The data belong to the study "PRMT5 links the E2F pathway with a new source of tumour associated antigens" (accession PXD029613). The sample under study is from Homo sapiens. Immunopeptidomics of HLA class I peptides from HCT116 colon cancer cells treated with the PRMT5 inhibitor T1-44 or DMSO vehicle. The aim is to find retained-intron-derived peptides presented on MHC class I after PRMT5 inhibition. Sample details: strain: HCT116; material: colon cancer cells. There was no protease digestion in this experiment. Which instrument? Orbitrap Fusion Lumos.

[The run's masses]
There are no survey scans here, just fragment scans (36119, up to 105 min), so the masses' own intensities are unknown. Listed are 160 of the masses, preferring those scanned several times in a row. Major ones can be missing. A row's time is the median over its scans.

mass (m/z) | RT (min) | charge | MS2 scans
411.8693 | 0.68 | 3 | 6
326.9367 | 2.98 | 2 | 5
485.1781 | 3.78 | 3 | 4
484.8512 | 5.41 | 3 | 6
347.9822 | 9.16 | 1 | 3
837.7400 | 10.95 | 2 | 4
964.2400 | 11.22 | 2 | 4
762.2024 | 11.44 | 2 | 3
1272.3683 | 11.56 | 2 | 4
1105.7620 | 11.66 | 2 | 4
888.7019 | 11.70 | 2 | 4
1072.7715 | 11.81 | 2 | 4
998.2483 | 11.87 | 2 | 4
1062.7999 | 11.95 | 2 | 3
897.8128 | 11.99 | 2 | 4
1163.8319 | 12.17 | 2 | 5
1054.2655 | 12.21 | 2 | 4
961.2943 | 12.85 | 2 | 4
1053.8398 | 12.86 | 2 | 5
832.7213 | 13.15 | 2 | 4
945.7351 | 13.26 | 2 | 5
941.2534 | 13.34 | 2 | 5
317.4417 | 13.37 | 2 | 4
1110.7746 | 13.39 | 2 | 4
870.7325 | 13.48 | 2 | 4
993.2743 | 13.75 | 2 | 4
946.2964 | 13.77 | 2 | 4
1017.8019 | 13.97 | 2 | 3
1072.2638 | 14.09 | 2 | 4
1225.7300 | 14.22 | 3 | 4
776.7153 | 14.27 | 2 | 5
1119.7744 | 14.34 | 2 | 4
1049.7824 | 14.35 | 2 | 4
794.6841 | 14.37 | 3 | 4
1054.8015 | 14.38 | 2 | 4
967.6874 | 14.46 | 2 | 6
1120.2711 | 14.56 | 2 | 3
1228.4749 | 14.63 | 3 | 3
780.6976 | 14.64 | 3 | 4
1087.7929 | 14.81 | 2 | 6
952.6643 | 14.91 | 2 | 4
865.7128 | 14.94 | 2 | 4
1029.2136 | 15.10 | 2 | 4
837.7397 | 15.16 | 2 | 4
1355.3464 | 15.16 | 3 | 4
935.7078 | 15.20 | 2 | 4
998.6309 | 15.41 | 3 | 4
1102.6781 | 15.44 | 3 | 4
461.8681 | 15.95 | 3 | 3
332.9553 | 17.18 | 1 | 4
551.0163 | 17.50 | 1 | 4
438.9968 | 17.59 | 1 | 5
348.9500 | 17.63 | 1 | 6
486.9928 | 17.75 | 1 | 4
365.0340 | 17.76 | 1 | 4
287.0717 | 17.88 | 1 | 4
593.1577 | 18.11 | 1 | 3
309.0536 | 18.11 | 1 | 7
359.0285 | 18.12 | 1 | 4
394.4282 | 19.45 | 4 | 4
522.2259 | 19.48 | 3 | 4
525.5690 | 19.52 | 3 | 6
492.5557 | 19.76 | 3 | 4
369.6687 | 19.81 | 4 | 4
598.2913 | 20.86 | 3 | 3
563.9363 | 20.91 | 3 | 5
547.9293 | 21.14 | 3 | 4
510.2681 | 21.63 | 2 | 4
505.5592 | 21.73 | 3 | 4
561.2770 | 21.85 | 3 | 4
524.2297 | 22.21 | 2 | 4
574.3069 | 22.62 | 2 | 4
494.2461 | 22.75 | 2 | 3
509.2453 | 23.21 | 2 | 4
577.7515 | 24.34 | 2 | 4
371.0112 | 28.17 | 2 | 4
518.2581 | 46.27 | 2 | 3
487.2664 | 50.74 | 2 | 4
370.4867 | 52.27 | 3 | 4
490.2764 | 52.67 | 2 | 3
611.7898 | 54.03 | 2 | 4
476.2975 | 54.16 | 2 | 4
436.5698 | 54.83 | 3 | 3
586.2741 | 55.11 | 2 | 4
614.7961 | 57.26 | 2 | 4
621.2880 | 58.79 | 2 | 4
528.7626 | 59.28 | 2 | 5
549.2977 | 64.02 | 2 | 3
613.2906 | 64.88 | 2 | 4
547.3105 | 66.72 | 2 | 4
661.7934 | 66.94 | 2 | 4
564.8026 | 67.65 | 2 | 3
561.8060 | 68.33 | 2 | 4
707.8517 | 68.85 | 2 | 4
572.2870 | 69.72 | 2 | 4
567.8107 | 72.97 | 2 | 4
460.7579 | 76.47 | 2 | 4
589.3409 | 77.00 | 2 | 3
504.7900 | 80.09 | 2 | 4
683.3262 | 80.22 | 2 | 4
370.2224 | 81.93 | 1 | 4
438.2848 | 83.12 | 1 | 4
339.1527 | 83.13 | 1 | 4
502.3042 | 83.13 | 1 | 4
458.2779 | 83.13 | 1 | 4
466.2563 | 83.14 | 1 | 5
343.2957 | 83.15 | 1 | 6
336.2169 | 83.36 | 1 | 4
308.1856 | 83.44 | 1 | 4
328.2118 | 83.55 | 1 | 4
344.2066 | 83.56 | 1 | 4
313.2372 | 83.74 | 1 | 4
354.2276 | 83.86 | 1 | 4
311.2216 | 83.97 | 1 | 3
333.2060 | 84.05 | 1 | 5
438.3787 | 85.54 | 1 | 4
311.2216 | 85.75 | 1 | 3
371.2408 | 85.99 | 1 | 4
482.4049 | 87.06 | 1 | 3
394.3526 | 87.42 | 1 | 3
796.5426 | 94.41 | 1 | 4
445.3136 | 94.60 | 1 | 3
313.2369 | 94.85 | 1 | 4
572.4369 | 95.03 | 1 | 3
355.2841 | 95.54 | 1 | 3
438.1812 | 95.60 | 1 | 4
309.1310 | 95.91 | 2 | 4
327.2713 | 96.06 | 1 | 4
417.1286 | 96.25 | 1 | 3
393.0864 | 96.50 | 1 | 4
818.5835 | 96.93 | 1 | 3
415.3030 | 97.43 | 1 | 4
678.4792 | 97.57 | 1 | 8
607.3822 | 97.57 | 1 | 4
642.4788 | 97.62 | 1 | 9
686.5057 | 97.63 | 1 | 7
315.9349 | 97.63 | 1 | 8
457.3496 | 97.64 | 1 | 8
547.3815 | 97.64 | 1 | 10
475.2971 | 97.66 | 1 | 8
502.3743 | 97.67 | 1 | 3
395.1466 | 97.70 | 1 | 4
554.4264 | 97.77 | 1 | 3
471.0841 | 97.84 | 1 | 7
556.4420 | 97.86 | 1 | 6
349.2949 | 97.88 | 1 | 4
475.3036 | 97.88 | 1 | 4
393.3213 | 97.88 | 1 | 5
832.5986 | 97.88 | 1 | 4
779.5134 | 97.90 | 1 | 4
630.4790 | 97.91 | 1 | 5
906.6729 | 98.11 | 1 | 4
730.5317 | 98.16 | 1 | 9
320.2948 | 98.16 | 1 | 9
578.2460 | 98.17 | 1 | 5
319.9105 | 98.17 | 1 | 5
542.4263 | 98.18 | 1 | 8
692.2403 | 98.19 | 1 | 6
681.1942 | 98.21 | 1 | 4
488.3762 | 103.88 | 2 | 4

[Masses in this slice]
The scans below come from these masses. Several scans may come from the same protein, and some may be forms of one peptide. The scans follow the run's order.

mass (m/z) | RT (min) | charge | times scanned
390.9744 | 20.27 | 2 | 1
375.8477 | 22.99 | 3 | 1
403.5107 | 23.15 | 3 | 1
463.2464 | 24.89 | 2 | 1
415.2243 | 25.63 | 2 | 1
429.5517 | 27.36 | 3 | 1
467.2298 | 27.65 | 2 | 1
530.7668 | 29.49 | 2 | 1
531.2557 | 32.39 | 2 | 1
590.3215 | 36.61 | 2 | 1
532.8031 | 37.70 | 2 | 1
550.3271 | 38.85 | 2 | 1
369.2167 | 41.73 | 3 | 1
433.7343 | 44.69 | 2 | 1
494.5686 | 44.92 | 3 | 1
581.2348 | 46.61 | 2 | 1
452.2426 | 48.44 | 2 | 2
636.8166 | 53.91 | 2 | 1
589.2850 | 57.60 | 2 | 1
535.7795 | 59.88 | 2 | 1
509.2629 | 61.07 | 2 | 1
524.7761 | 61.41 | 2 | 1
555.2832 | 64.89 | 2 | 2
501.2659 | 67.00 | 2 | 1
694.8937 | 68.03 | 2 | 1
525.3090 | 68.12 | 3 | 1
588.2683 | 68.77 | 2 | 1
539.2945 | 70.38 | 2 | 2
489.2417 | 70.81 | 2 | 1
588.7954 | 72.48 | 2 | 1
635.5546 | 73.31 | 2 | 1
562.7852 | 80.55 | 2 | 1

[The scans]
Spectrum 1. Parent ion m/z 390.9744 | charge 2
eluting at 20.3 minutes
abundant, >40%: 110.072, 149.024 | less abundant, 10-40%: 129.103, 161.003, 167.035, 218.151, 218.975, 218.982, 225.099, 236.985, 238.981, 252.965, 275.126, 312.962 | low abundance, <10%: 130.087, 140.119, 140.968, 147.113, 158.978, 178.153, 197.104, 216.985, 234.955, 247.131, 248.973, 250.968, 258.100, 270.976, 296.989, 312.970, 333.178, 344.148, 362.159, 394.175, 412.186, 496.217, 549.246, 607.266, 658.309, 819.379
Top candidate: no reliable match

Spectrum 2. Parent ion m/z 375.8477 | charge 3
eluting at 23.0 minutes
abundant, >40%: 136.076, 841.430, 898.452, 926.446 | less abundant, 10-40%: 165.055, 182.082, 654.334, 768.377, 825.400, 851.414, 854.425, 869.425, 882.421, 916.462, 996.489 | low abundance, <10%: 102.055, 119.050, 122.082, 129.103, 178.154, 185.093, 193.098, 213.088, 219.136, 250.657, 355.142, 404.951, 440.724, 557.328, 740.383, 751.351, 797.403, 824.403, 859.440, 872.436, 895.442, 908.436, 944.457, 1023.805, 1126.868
Top candidate: ETERRNTGY (confidence 0.90)
Fragment ions: a1 102.06 | Imm-Y 136.08 | y1 182.08 | b2-H2O 213.09 | b5-H2O 654.33 | b6-H2O 768.38 | b7-H2O 869.43 | y7 895.44 | a8 916.46 | b8-H2O 926.45 | b8 944.46 | y8 996.49

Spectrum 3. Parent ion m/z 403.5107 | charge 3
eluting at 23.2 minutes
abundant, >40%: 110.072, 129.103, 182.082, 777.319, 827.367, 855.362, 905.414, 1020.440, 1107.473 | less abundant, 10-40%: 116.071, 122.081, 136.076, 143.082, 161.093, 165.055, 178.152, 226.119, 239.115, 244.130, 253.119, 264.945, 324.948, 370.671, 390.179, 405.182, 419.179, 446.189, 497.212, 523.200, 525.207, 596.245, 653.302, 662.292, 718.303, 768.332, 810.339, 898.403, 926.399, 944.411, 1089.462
Top candidate: TSDKDGNTHAY (confidence 0.99)
Fragment ions: Imm-H 110.07 | Imm-Y 136.08 | a2 161.09 | y1 182.08 | int TH 239.12 | int DK 244.13 | y2 253.12 | y3 390.18 | int SDKD 446.19 | y6 662.29 | b7 718.30 | y7 777.32 | y8 905.41 | y9 1020.44 | y10-H2O 1089.46 | y10 1107.47

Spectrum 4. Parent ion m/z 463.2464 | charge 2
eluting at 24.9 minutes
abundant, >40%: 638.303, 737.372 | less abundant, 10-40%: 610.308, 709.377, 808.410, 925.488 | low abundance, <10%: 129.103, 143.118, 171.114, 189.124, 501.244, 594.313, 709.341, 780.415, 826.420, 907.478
Top candidate: AERSGHVAV (confidence 0.99)
Fragment ions: y2-H2O 171.11 | y2 189.12 | b5 501.24 | a6 610.31 | b6 638.30 | a7 709.38 | b7 737.37 | a8 780.42 | b8 808.41 | precursor 925.49

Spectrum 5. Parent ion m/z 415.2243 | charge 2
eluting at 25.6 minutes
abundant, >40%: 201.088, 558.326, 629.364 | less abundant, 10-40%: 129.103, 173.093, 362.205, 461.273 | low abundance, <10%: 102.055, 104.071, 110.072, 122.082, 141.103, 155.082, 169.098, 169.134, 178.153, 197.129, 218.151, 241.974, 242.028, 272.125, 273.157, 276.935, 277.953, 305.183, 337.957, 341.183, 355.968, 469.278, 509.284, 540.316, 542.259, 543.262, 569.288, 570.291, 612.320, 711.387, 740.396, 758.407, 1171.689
Top candidate: AEAPVGSKA (confidence 0.99)
Fragment ions: Imm-E 102.06 | int AP-CO 141.10 | int AP 169.10 | int PV-CO 169.13 | a2 173.09 | int PV 197.13 | b2 201.09 | y2 218.15 | b3 272.13 | int GSK 273.16 | y3 305.18 | int PVGS 341.18 | y4 362.21 | y5 461.27 | int PVGSK 469.28 | y6-H2O 540.32 | y6 558.33 | y7 629.36 | b8 740.40 | y8 758.41

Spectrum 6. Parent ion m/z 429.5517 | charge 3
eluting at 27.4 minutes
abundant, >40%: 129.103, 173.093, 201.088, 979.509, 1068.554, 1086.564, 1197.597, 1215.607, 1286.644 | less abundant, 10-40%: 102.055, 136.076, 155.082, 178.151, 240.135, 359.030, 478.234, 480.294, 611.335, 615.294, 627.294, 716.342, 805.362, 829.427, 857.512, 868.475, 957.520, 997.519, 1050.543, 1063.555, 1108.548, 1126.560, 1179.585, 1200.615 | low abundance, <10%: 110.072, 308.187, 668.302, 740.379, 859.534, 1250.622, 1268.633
Top candidate: AEEKLTHKMEA (confidence 0.99)
Fragment ions: Imm-E 102.06 | Imm-H 110.07 | a2 173.09 | b2 201.09 | y4 478.23 | int KLTH 480.29 | y5 615.29 | y6 716.34 | y7 829.43 | y8 957.52 | b9-H2O 1050.54 | b9 1068.55 | y9 1086.56 | b10-H2O 1179.59 | b10 1197.60 | y10 1215.61 | precursor 1286.64

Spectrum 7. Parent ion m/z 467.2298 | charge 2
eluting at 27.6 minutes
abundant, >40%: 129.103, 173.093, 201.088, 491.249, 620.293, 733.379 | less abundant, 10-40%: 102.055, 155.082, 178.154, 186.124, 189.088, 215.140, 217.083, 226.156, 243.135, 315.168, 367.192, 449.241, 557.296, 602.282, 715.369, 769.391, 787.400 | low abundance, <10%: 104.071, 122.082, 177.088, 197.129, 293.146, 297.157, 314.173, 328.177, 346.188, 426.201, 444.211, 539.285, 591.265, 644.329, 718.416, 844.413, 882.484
Top candidate: AELEGKESA (confidence 0.99)
Fragment ions: Imm-E 102.06 | a2 173.09 | y2 177.09 | int GK 186.12 | int ES-CO 189.09 | b2 201.09 | int EL-CO 215.14 | int ES 217.08 | int EL 243.14 | int EGK-H2O 297.16 | b3 314.17 | int EGK 315.17 | y7++ 367.19 | int EGKE 444.21 | y5 491.25 | y6-H2O 602.28 | y6 620.29 | y7-H2O 715.37 | y7 733.38 | b8 844.41

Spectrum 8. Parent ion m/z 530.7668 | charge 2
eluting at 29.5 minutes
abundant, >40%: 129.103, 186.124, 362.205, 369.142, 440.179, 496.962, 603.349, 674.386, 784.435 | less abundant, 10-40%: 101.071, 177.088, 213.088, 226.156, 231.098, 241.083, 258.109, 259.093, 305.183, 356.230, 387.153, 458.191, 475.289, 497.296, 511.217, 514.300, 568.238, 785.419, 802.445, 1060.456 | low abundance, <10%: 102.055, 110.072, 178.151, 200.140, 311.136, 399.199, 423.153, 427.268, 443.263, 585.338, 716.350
Top candidate: EEQAAGIGKSA (confidence 0.99)
Fragment ions: Imm-Q 101.07 | a1 102.06 | y2 177.09 | int GK 186.12 | a2 231.10 | b2-H2O 241.08 | int EQ 258.11 | b2 259.09 | y3 305.18 | int GIGK 356.23 | y4 362.21 | b3-H2O 369.14 | b3 387.15 | b4-H2O 440.18 | b4 458.19 | y5 475.29 | b5-H2O 511.22 | y6-H2O 514.30 | b6-H2O 568.24 | y7-H2O 585.34 | y7 603.35 | y8 674.39 | y9-H2O 784.44 | y9-NH3 785.42 | y9 802.45

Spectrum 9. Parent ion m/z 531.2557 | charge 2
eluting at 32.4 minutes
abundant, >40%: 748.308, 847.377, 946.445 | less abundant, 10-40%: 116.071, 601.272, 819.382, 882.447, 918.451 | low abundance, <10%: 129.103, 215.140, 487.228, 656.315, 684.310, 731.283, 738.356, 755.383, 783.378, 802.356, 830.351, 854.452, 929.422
Top candidate: RESNNM[+15.9949]VVP (confidence 0.99)
Fragment ions: y1 116.07 | y2 215.14 | b4 487.23 | b5 601.27 | b6-CH4SO 684.31 | b6-NH3 731.28 | b6 748.31 | b7-CH4SO 783.38 | a7 819.38 | b7-NH3 830.35 | b7 847.38 | b8-CH4SO 882.45 | a8 918.45 | b8-NH3 929.42 | b8 946.45

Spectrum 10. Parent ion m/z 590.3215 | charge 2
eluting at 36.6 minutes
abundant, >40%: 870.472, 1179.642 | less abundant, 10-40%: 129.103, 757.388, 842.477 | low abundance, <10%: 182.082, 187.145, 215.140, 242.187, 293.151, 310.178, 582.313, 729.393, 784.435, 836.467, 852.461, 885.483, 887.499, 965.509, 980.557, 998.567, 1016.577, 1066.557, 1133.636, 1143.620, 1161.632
Top candidate: LTEREGALKY (confidence 0.99)
Fragment ions: y1 182.08 | a2 187.15 | b2 215.14 | y2-NH3 293.15 | y2 310.18 | a7 729.39 | b7 757.39 | y7 836.47 | a8 842.48 | b8-H2O 852.46 | b8 870.47 | y8 965.51 | b9-H2O 980.56 | b9 998.57 | y9 1066.56 | precursor 1179.64

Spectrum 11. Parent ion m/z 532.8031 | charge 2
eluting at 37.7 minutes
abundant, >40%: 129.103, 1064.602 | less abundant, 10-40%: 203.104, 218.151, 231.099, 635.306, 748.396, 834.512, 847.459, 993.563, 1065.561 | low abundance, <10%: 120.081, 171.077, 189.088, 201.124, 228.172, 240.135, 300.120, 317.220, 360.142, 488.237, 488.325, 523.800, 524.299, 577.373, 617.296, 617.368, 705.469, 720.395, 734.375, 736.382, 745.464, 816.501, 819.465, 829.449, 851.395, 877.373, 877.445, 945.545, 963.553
Top candidate: TEEKFIVKA (confidence 0.99)
Fragment ions: Imm-F 120.08 | y2-NH3 201.12 | a2 203.10 | y2 218.15 | int VK 228.17 | b2 231.10 | y3 317.22 | b3 360.14 | b4 488.24 | int KFIV 488.33 | precursor-H2O++ 523.80 | precursor-H2O++ 13C 524.30 | y5 577.37 | b5-H2O 617.30 | b5 635.31 | y6 705.47 | a6 720.40 | b6 748.40 | y7-H2O 816.50 | a7 819.47 | b7-H2O 829.45 | y7 834.51 | b7 847.46 | y8-H2O 945.55 | y8 963.55 | precursor 1064.60

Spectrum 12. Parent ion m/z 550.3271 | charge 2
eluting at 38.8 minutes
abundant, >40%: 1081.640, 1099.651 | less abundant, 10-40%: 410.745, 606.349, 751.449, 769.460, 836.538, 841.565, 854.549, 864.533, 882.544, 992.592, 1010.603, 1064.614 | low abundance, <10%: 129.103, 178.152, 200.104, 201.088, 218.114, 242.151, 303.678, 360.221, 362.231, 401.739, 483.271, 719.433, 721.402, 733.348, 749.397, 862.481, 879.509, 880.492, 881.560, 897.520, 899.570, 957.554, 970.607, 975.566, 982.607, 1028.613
Top candidate: EEKRILIQA (confidence 0.99)
Fragment ions: y2-H2O 200.10 | y2-NH3 201.09 | y2 218.11 | b6-H2O 751.45 | b6 769.46 | y7 841.57 | a7 854.55 | b7-H2O 864.53 | b7 882.54 | y8 970.61 | a8 982.61 | b8-H2O 992.59 | b8 1010.60 | precursor 1099.65

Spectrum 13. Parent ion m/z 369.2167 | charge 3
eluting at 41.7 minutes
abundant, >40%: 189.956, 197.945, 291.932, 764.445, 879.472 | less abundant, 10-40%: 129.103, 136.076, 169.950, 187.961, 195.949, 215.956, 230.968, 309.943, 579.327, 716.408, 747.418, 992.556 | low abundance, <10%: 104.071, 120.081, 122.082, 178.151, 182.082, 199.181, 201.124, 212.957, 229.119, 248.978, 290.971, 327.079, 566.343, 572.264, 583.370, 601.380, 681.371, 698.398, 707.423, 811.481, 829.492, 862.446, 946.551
Top candidate: ILDGKRIQY (confidence 0.99)
Fragment ions: Imm-Y 136.08 | y1 182.08 | a2 199.18 | y4 579.33 | y5 707.42 | y6-NH3 747.42 | y6 764.45 | y7-NH3 862.45 | y7 879.47 | y8 992.56

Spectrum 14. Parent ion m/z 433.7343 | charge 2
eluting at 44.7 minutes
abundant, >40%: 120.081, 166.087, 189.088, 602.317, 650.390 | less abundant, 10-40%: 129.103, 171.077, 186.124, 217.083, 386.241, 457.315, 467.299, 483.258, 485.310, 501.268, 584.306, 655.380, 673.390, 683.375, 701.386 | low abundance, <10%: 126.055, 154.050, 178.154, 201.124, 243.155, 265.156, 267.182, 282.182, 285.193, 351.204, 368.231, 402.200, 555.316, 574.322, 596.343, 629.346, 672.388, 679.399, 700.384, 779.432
Top candidate: SEGKVTVF (confidence 0.99)
Fragment ions: Imm-F 120.08 | y1 166.09 | int GK 186.12 | a2 189.09 | int VT 201.12 | b2 217.08 | y2 265.16 | int GKV 285.19 | int GKVT 386.24 | b4 402.20 | b5-H2O 483.26 | b5 501.27 | a6 574.32 | b6-H2O 584.31 | b6 602.32 | y6 650.39 | a7 673.39 | b7-H2O 683.38 | b7 701.39 | y7 779.43

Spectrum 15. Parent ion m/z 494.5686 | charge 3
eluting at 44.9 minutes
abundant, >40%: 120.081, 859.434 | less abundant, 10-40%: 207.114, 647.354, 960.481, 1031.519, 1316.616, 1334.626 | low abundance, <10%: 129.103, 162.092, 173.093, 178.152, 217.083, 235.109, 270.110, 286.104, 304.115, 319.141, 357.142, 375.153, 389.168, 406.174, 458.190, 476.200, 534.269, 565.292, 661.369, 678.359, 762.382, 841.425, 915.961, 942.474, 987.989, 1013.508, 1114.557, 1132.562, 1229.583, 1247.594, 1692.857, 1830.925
Top candidate: FSDTATPDIKSHY (confidence 0.99)
Fragment ions: Imm-F 120.08 | int TA 173.09 | a2 207.11 | int DT 217.08 | b2 235.11 | int SDT-H2O 286.10 | int SDT 304.12 | y2 319.14 | int SDTA 375.15 | int DTAT 389.17 | y3 406.17 | y4 534.27 | y5 647.35 | int PDIKSH 678.36 | y6 762.38 | y7-H2O 841.43 | y7 859.43 | y8-H2O 942.47 | y8 960.48 | y9-H2O 1013.51 | y9 1031.52 | y10-H2O 1114.56 | y10 1132.56 | y11-H2O 1229.58 | y11 1247.59 | y12-H2O 1316.62 | y12 1334.63

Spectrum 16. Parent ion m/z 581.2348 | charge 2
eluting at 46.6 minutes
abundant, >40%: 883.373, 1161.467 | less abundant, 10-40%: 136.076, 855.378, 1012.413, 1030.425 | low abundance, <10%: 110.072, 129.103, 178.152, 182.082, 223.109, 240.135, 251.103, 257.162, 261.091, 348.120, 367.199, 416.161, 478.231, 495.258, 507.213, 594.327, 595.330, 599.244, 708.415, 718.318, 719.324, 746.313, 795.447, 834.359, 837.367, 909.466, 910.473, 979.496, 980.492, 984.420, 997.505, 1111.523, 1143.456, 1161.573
Top candidate: [-17.0265]-QTDDRFHEM (confidence 0.99)
Fragment ions: Imm-H 110.07 | y2-H2O 261.09 | y3 416.16 | b5 599.24 | a6 718.32 | b6 746.31 | y6 834.36 | a7 855.38 | b7 883.37 | a8 984.42 | b8 1012.41 | precursor 1161.47
Probable second peptide in the scan: YSDSLVQKGY, charge 2, m/z 580.29; its peaks: y1 182.08 | b2 251.10 | y3 367.20 | y4 495.26 | y5 594.33 | y8 909.47

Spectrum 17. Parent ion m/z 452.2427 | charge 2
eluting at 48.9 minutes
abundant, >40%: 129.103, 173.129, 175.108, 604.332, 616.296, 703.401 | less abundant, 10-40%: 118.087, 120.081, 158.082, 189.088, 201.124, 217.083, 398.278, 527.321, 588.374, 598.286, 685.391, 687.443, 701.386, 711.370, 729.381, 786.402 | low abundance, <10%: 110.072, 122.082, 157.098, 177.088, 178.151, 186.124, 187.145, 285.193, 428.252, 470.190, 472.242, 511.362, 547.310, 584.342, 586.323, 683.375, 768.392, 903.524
Top candidate: KLDDGSIGV (confidence 0.99)
Fragment ions: y1 118.09 | y2-H2O 157.10 | y2 175.11 | b4 472.24 | b6-H2O 598.29 | b6 616.30 | a7 701.39 | b7-H2O 711.37 | b7 729.38 | b8-H2O 768.39 | b8 786.40

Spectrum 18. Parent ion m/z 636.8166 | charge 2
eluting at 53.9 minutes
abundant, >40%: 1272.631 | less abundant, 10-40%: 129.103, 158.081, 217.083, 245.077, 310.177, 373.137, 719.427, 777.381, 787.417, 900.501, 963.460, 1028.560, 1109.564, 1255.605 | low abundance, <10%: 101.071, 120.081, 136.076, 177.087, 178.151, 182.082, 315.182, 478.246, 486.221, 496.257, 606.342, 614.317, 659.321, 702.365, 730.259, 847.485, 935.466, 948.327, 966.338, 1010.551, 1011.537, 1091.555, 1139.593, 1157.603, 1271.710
Top candidate: DEQLKYWKY (confidence 0.99)
Fragment ions: Imm-Q 101.07 | Imm-Y 136.08 | y1 182.08 | a2 217.08 | b2 245.08 | y2 310.18 | int WK 315.18 | b3 373.14 | y3-H2O 478.25 | b4 486.22 | y3 496.26 | int KYWK 606.34 | b5 614.32 | y4 659.32 | b6 777.38 | y5 787.42 | y6 900.50 | a7 935.47 | b7 963.46 | y7-NH3 1011.54 | y7 1028.56 | b8 1091.56 | y8-H2O 1139.59 | y8 1157.60 | precursor 1272.63

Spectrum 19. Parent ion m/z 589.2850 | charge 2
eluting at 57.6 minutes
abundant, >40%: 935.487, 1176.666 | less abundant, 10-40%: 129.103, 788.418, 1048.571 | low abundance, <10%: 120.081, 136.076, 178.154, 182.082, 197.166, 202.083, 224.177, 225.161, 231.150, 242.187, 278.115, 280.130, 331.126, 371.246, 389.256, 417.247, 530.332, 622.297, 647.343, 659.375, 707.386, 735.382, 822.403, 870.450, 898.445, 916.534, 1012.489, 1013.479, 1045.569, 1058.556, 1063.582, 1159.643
Top candidate: RTSNYIYNF (confidence 0.80); alternatively another sequence or form (confidence 0.20)
Fragment ions: Imm-F 120.08 | Imm-Y 136.08 | y2 280.13 | b5 622.30 | a6 707.39 | b6 735.38 | a7 870.45 | b7 898.45 | b8 1012.49
Probable second peptide in the scan: KLFEEIREI, charge 2, m/z 588.83; its peaks: b2 242.19 | b3 389.26 | y3 417.25 | y4 530.33 | b5 647.34 | y5 659.38 | y6 788.42 | b7 916.53 | y7 935.49 | b8 1045.57 | y8 1048.57

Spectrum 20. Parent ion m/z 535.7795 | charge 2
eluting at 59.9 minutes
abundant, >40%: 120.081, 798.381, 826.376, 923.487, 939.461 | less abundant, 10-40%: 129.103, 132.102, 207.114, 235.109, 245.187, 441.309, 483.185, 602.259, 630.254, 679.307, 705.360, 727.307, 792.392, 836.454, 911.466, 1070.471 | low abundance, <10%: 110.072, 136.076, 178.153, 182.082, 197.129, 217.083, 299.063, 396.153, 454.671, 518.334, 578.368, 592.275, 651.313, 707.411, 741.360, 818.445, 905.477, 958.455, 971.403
Top candidate: FSEEHPVLL (confidence 0.99)
Fragment ions: Imm-H 110.07 | Imm-F 120.08 | y1 132.10 | int PV 197.13 | a2 207.11 | int SE 217.08 | b2 235.11 | y2 245.19 | int EEH 396.15 | y4 441.31 | int SEEH 483.19 | y5 578.37 | a5 602.26 | b5 630.25 | y6 707.41 | b6 727.31 | a7 798.38 | y7-H2O 818.45 | b7 826.38 | y7 836.45 | y8-H2O 905.48 | a8 911.47 | y8 923.49 | b8 939.46

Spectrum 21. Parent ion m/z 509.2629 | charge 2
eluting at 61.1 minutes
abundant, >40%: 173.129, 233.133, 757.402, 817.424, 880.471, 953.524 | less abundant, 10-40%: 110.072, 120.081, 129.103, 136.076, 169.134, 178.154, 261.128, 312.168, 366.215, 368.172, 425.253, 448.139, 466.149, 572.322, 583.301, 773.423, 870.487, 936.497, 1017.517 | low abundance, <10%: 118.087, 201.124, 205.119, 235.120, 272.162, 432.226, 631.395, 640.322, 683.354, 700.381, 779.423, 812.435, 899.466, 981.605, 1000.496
Top candidate: M[+15.9949]LGQFLHGV (confidence 0.99)
Fragment ions: Imm-H 110.07 | y1 118.09 | Imm-F 120.08 | a2 233.13 | b2 261.13 | y3 312.17 | y4 425.25 | y5 572.32 | y6-NH3 683.35 | y6 700.38 | y7 757.40 | b7-CH4SO 779.42 | y8 870.49 | precursor 1017.52

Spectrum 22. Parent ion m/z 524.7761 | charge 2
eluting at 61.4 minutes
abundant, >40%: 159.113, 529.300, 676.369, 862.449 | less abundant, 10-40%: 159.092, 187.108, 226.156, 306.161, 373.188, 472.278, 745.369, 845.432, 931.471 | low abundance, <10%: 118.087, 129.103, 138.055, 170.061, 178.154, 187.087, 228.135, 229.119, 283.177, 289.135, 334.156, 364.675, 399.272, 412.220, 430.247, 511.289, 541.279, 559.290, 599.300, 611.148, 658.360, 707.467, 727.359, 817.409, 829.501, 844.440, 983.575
Top candidate: SVWFGPKEV (confidence 0.99)
Fragment ions: y1 118.09 | Imm-W 159.09 | a2 159.11 | b2 187.11 | int PK 226.16 | y2-H2O 229.12 | int GPK 283.18 | int WF-CO 306.16 | int WF 334.16 | b3 373.19 | int GPKE 412.22 | int FGPK 430.25 | y4 472.28 | y5-H2O 511.29 | y5 529.30 | y6-H2O 658.36 | y6 676.37 | y7-H2O 844.44 | y7 862.45 | b8 931.47

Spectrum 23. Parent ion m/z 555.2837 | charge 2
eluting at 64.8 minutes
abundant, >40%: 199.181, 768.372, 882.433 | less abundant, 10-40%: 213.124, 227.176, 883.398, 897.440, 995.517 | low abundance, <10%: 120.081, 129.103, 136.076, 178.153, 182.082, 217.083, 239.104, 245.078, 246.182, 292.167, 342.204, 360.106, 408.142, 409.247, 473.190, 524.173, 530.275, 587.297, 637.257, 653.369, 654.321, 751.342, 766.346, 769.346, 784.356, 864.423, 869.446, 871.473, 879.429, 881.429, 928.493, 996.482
Top candidate: LLDPRFEGY (confidence 0.99)
Fragment ions: Imm-F 120.08 | Imm-Y 136.08 | y1 182.08 | a2 199.18 | b2 227.18 | y2 239.10 | b3 342.20 | int PRFE 530.28 | int PRFEG 587.30 | y6-NH3 751.34 | y6 768.37 | b7 871.47 | y7 883.40 | b8 928.49 | y8 996.48

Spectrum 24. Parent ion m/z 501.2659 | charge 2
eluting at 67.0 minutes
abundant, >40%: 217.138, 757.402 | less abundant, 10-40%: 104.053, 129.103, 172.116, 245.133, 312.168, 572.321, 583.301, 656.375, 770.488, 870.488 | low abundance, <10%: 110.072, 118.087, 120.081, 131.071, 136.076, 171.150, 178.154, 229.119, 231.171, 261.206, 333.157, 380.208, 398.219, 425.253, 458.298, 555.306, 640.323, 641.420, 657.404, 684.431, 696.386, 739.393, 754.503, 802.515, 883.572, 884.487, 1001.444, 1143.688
Relative to scan 21, the neutral mass is about 15.99 Da lighter. Recurring here: scan 21's y1, y3, y4, y5, y7 and y8. Moved by the same mass: scan 21's b2 to 245.13.
Top candidate: MLGQFLHGV (confidence 0.99)
Fragment ions: Imm-M 104.05 | Imm-H 110.07 | y1 118.09 | Imm-F 120.08 | a2 217.14 | b2 245.13 | y3 312.17 | int GQF 333.16 | int FLH 398.22 | y4 425.25 | y5 572.32 | y7 757.40 | y8 870.49

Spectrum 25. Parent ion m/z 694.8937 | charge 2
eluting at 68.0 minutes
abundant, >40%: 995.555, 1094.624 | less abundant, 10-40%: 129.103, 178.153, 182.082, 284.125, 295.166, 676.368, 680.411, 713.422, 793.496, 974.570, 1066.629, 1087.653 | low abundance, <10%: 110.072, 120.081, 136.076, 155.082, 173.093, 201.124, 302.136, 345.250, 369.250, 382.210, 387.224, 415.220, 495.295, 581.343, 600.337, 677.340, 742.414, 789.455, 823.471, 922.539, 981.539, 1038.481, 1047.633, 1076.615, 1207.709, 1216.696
Top candidate: ATELGKLPAGGVLY (confidence 0.99)
Fragment ions: Imm-Y 136.08 | b2-H2O 155.08 | b2 173.09 | y1 182.08 | b3-H2O 284.13 | y2 295.17 | b3 302.14 | int PAGGV 382.21 | a4 387.22 | b4 415.22 | int PAGGVL 495.30 | b6 600.34 | y7 676.37 | b7 713.42 | y8 789.46 | y10 974.57 | b11 995.56 | a12 1066.63 | b12-H2O 1076.62 | y11 1087.65 | b12 1094.62 | b13 1207.71 | y12 1216.70

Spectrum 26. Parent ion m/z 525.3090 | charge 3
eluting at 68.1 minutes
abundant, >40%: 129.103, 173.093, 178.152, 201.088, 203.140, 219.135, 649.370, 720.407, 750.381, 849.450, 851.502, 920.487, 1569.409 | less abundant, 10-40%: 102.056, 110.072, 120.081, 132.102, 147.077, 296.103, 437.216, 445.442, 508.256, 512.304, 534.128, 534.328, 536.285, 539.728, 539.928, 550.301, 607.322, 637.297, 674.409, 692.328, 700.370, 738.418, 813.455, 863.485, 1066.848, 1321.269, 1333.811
Top candidate: no confident match
Seems to contain ions of: AEIDAHLVAL, charge 2, m/z 526.29; its peaks: y1 132.10 | b2 201.09 | y2 203.14 | b6 637.30 | y7 738.42 | b7 750.38 | b8 849.45 | y8 851.50 | b9 920.49

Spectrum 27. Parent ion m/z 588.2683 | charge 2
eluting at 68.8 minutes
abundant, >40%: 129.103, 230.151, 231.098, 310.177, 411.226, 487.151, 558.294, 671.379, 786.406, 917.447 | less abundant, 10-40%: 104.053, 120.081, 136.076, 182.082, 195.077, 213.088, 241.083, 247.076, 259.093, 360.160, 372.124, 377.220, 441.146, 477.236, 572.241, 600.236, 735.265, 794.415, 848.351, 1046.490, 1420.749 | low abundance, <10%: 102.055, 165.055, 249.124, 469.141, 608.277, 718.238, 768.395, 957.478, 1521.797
Top candidate: EEMDLFTKY (confidence 0.99)
Fragment ions: a1 102.06 | Imm-M 104.05 | Imm-F 120.08 | Imm-Y 136.08 | y1 182.08 | int TK 230.15 | a2 231.10 | b2-H2O 241.08 | int MD 247.08 | int FT 249.12 | b2 259.09 | y2 310.18 | int MDL 360.16 | b3-H2O 372.12 | int FTK 377.22 | y3 411.23 | int DLFT 477.24 | b4-H2O 487.15 | y4 558.29 | b5-H2O 600.24 | y5 671.38 | y6-H2O 768.40 | y6 786.41 | b7-H2O 848.35 | y7 917.45 | y8 1046.49

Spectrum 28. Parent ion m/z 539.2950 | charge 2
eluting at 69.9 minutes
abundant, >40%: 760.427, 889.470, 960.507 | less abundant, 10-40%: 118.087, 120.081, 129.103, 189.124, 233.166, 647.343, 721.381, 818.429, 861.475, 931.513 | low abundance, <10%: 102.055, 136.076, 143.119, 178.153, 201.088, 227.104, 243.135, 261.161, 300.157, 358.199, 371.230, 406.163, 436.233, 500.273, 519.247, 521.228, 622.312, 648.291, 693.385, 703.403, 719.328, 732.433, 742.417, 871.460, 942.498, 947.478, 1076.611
Top candidate: KIEEFLEAV (confidence 0.99)
Fragment ions: Imm-E 102.06 | y1 118.09 | Imm-F 120.08 | y2 189.12 | int EA 201.09 | int FL-CO 233.17 | int IE 243.14 | int FL 261.16 | y3-H2O 300.16 | b3 371.23 | int EEF 406.16 | b7-H2O++ 436.23 | b4 500.27 | int IEEF 519.25 | b5 647.34 | a6 732.43 | b6-H2O 742.42 | b6 760.43 | a7 861.48 | b7-H2O 871.46 | b7 889.47 | b8-H2O 942.50 | b8 960.51

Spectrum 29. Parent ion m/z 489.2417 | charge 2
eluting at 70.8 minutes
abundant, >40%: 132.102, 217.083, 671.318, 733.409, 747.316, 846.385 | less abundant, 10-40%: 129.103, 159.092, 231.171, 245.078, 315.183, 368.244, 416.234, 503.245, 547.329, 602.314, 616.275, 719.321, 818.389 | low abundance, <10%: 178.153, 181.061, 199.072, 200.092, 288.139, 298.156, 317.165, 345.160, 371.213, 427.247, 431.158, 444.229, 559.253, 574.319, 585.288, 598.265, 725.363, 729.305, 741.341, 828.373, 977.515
Top candidate: DEWKGMVL (confidence 0.99)
Fragment ions: y1 132.10 | Imm-W 159.09 | a2 217.08 | y2 231.17 | b2 245.08 | int GMV 288.14 | int WK 315.18 | int KGM 317.17 | int KGMV 416.23 | b3 431.16 | int EWK 444.23 | int WKGM 503.25 | y5 547.33 | b4 559.25 | b5-H2O 598.27 | b5 616.28 | a6 719.32 | b6-H2O 729.31 | y6 733.41 | b6 747.32 | a7 818.39 | b7-H2O 828.37 | b7 846.39

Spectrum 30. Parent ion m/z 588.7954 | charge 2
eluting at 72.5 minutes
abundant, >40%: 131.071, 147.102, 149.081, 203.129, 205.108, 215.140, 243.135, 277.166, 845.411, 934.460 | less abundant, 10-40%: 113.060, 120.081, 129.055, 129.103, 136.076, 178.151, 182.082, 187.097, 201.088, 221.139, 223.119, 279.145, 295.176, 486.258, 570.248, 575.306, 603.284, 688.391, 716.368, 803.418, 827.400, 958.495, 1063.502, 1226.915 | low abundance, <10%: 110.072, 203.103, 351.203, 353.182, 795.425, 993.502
Top candidate: LEMDLKDLEA (confidence 0.99)
Fragment ions: y2-H2O 201.09 | a2 215.14 | b2 243.14 | int KDLE 486.26 | y5 575.31 | y6 688.39 | y7 803.42 | b7-H2O 827.40 | b7 845.41 | y8 934.46 | b8 958.50 | y9 1063.50

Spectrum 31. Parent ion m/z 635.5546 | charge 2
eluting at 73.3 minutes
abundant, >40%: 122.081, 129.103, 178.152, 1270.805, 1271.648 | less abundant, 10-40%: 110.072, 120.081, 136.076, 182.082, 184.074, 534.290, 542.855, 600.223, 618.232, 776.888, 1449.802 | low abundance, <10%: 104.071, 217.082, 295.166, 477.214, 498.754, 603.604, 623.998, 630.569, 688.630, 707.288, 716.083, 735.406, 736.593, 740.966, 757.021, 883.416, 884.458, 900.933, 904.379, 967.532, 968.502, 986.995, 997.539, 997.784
Top candidate: unidentified

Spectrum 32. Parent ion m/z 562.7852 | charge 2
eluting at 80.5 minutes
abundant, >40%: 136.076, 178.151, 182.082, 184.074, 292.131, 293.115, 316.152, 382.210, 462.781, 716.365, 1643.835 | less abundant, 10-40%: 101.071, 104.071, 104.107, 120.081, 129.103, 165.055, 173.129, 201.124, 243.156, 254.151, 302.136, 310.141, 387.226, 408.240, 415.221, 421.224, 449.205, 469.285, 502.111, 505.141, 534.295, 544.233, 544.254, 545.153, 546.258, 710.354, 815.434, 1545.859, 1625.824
Top candidate: LSDVFPGVQY (confidence 0.99)
Fragment ions: Imm-Q 101.07 | Imm-F 120.08 | Imm-Y 136.08 | a2 173.13 | y1 182.08 | b2 201.12 | int PGV 254.15 | y2-H2O 292.13 | y2-NH3 293.12 | int SDV 302.14 | y2 310.14 | b3 316.15 | int PGVQ 382.21 | a4 387.23 | b4 415.22 | y4-NH3 449.21 | y5-NH3 546.26 | y6 710.35 | b7 716.37 | b8 815.43

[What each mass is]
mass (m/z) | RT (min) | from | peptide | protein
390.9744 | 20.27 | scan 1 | unknown | -
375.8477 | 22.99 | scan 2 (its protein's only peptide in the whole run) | ETERRNTGY | INPP4B (rests on one peptide)
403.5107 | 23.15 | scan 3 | TSDKDGNTHAY | MTUS1
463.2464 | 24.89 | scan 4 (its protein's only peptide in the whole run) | AERSGHVAV | KLHDC2 (rests on one peptide)
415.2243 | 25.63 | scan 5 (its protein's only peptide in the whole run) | AEAPVGSKA | BRD8 (rests on one peptide)
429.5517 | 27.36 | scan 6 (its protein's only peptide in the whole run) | AEEKLTHKMEA | STMN1 (rests on one peptide)
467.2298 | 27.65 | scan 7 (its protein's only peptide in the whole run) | AELEGKESA | TEF (rests on one peptide)
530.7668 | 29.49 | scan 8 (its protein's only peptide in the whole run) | EEQAAGIGKSA | VPS36 (rests on one peptide)
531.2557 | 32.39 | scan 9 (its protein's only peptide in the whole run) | RESNNM[+15.9949]VVP | MAU2 (rests on one peptide)
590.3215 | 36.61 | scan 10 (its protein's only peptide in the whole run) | LTEREGALKY | ADAP1 (rests on one peptide)
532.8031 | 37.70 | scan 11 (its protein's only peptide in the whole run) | TEEKFIVKA | PSMC6 (rests on one peptide)
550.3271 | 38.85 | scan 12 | EEKRILIQA | STAT2
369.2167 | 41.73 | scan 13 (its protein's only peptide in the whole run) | ILDGKRIQY | SH3BGRL3 (rests on one peptide)
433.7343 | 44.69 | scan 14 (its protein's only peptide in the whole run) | SEGKVTVF | DENND3 (rests on one peptide)
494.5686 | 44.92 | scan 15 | FSDTATPDIKSHY | CIB1
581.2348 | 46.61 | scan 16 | [-17.0265]-QTDDRFHEM | TRAF7
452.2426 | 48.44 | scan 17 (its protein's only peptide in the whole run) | KLDDGSIGV | HELZ (rests on one peptide)
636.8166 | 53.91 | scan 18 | DEQLKYWKY | GRHL2
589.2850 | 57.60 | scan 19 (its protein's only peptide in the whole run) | RTSNYIYNF (uncertain) | DPH6, if the peptide is right (rests on one peptide)
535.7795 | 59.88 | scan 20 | FSEEHPVLL | ACTR1A (or a close relative)
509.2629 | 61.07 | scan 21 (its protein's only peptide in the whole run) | M[+15.9949]LGQFLHGV | SLCO4A1 (rests on one peptide)
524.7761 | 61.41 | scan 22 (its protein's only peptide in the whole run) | SVWFGPKEV | FLVCR1 (rests on one peptide)
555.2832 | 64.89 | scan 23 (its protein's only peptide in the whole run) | LLDPRFEGY | NUDCD1 (rests on one peptide)
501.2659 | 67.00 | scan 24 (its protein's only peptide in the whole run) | MLGQFLHGV | SLCO4A1 (rests on one peptide)
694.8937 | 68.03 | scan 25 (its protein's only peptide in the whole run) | ATELGKLPAGGVLY | PRRC2A (rests on one peptide)
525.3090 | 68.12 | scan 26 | unknown | -
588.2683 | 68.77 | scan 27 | EEMDLFTKY | PPP2R3C
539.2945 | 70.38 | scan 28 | KIEEFLEAV | CLIC1
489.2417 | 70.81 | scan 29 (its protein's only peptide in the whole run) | DEWKGMVL | SPIN4 (rests on one peptide)
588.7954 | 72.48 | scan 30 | LEMDLKDLEA | MYH9
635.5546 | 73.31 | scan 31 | unknown | -
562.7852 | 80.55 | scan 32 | LSDVFPGVQY | DYNC1H1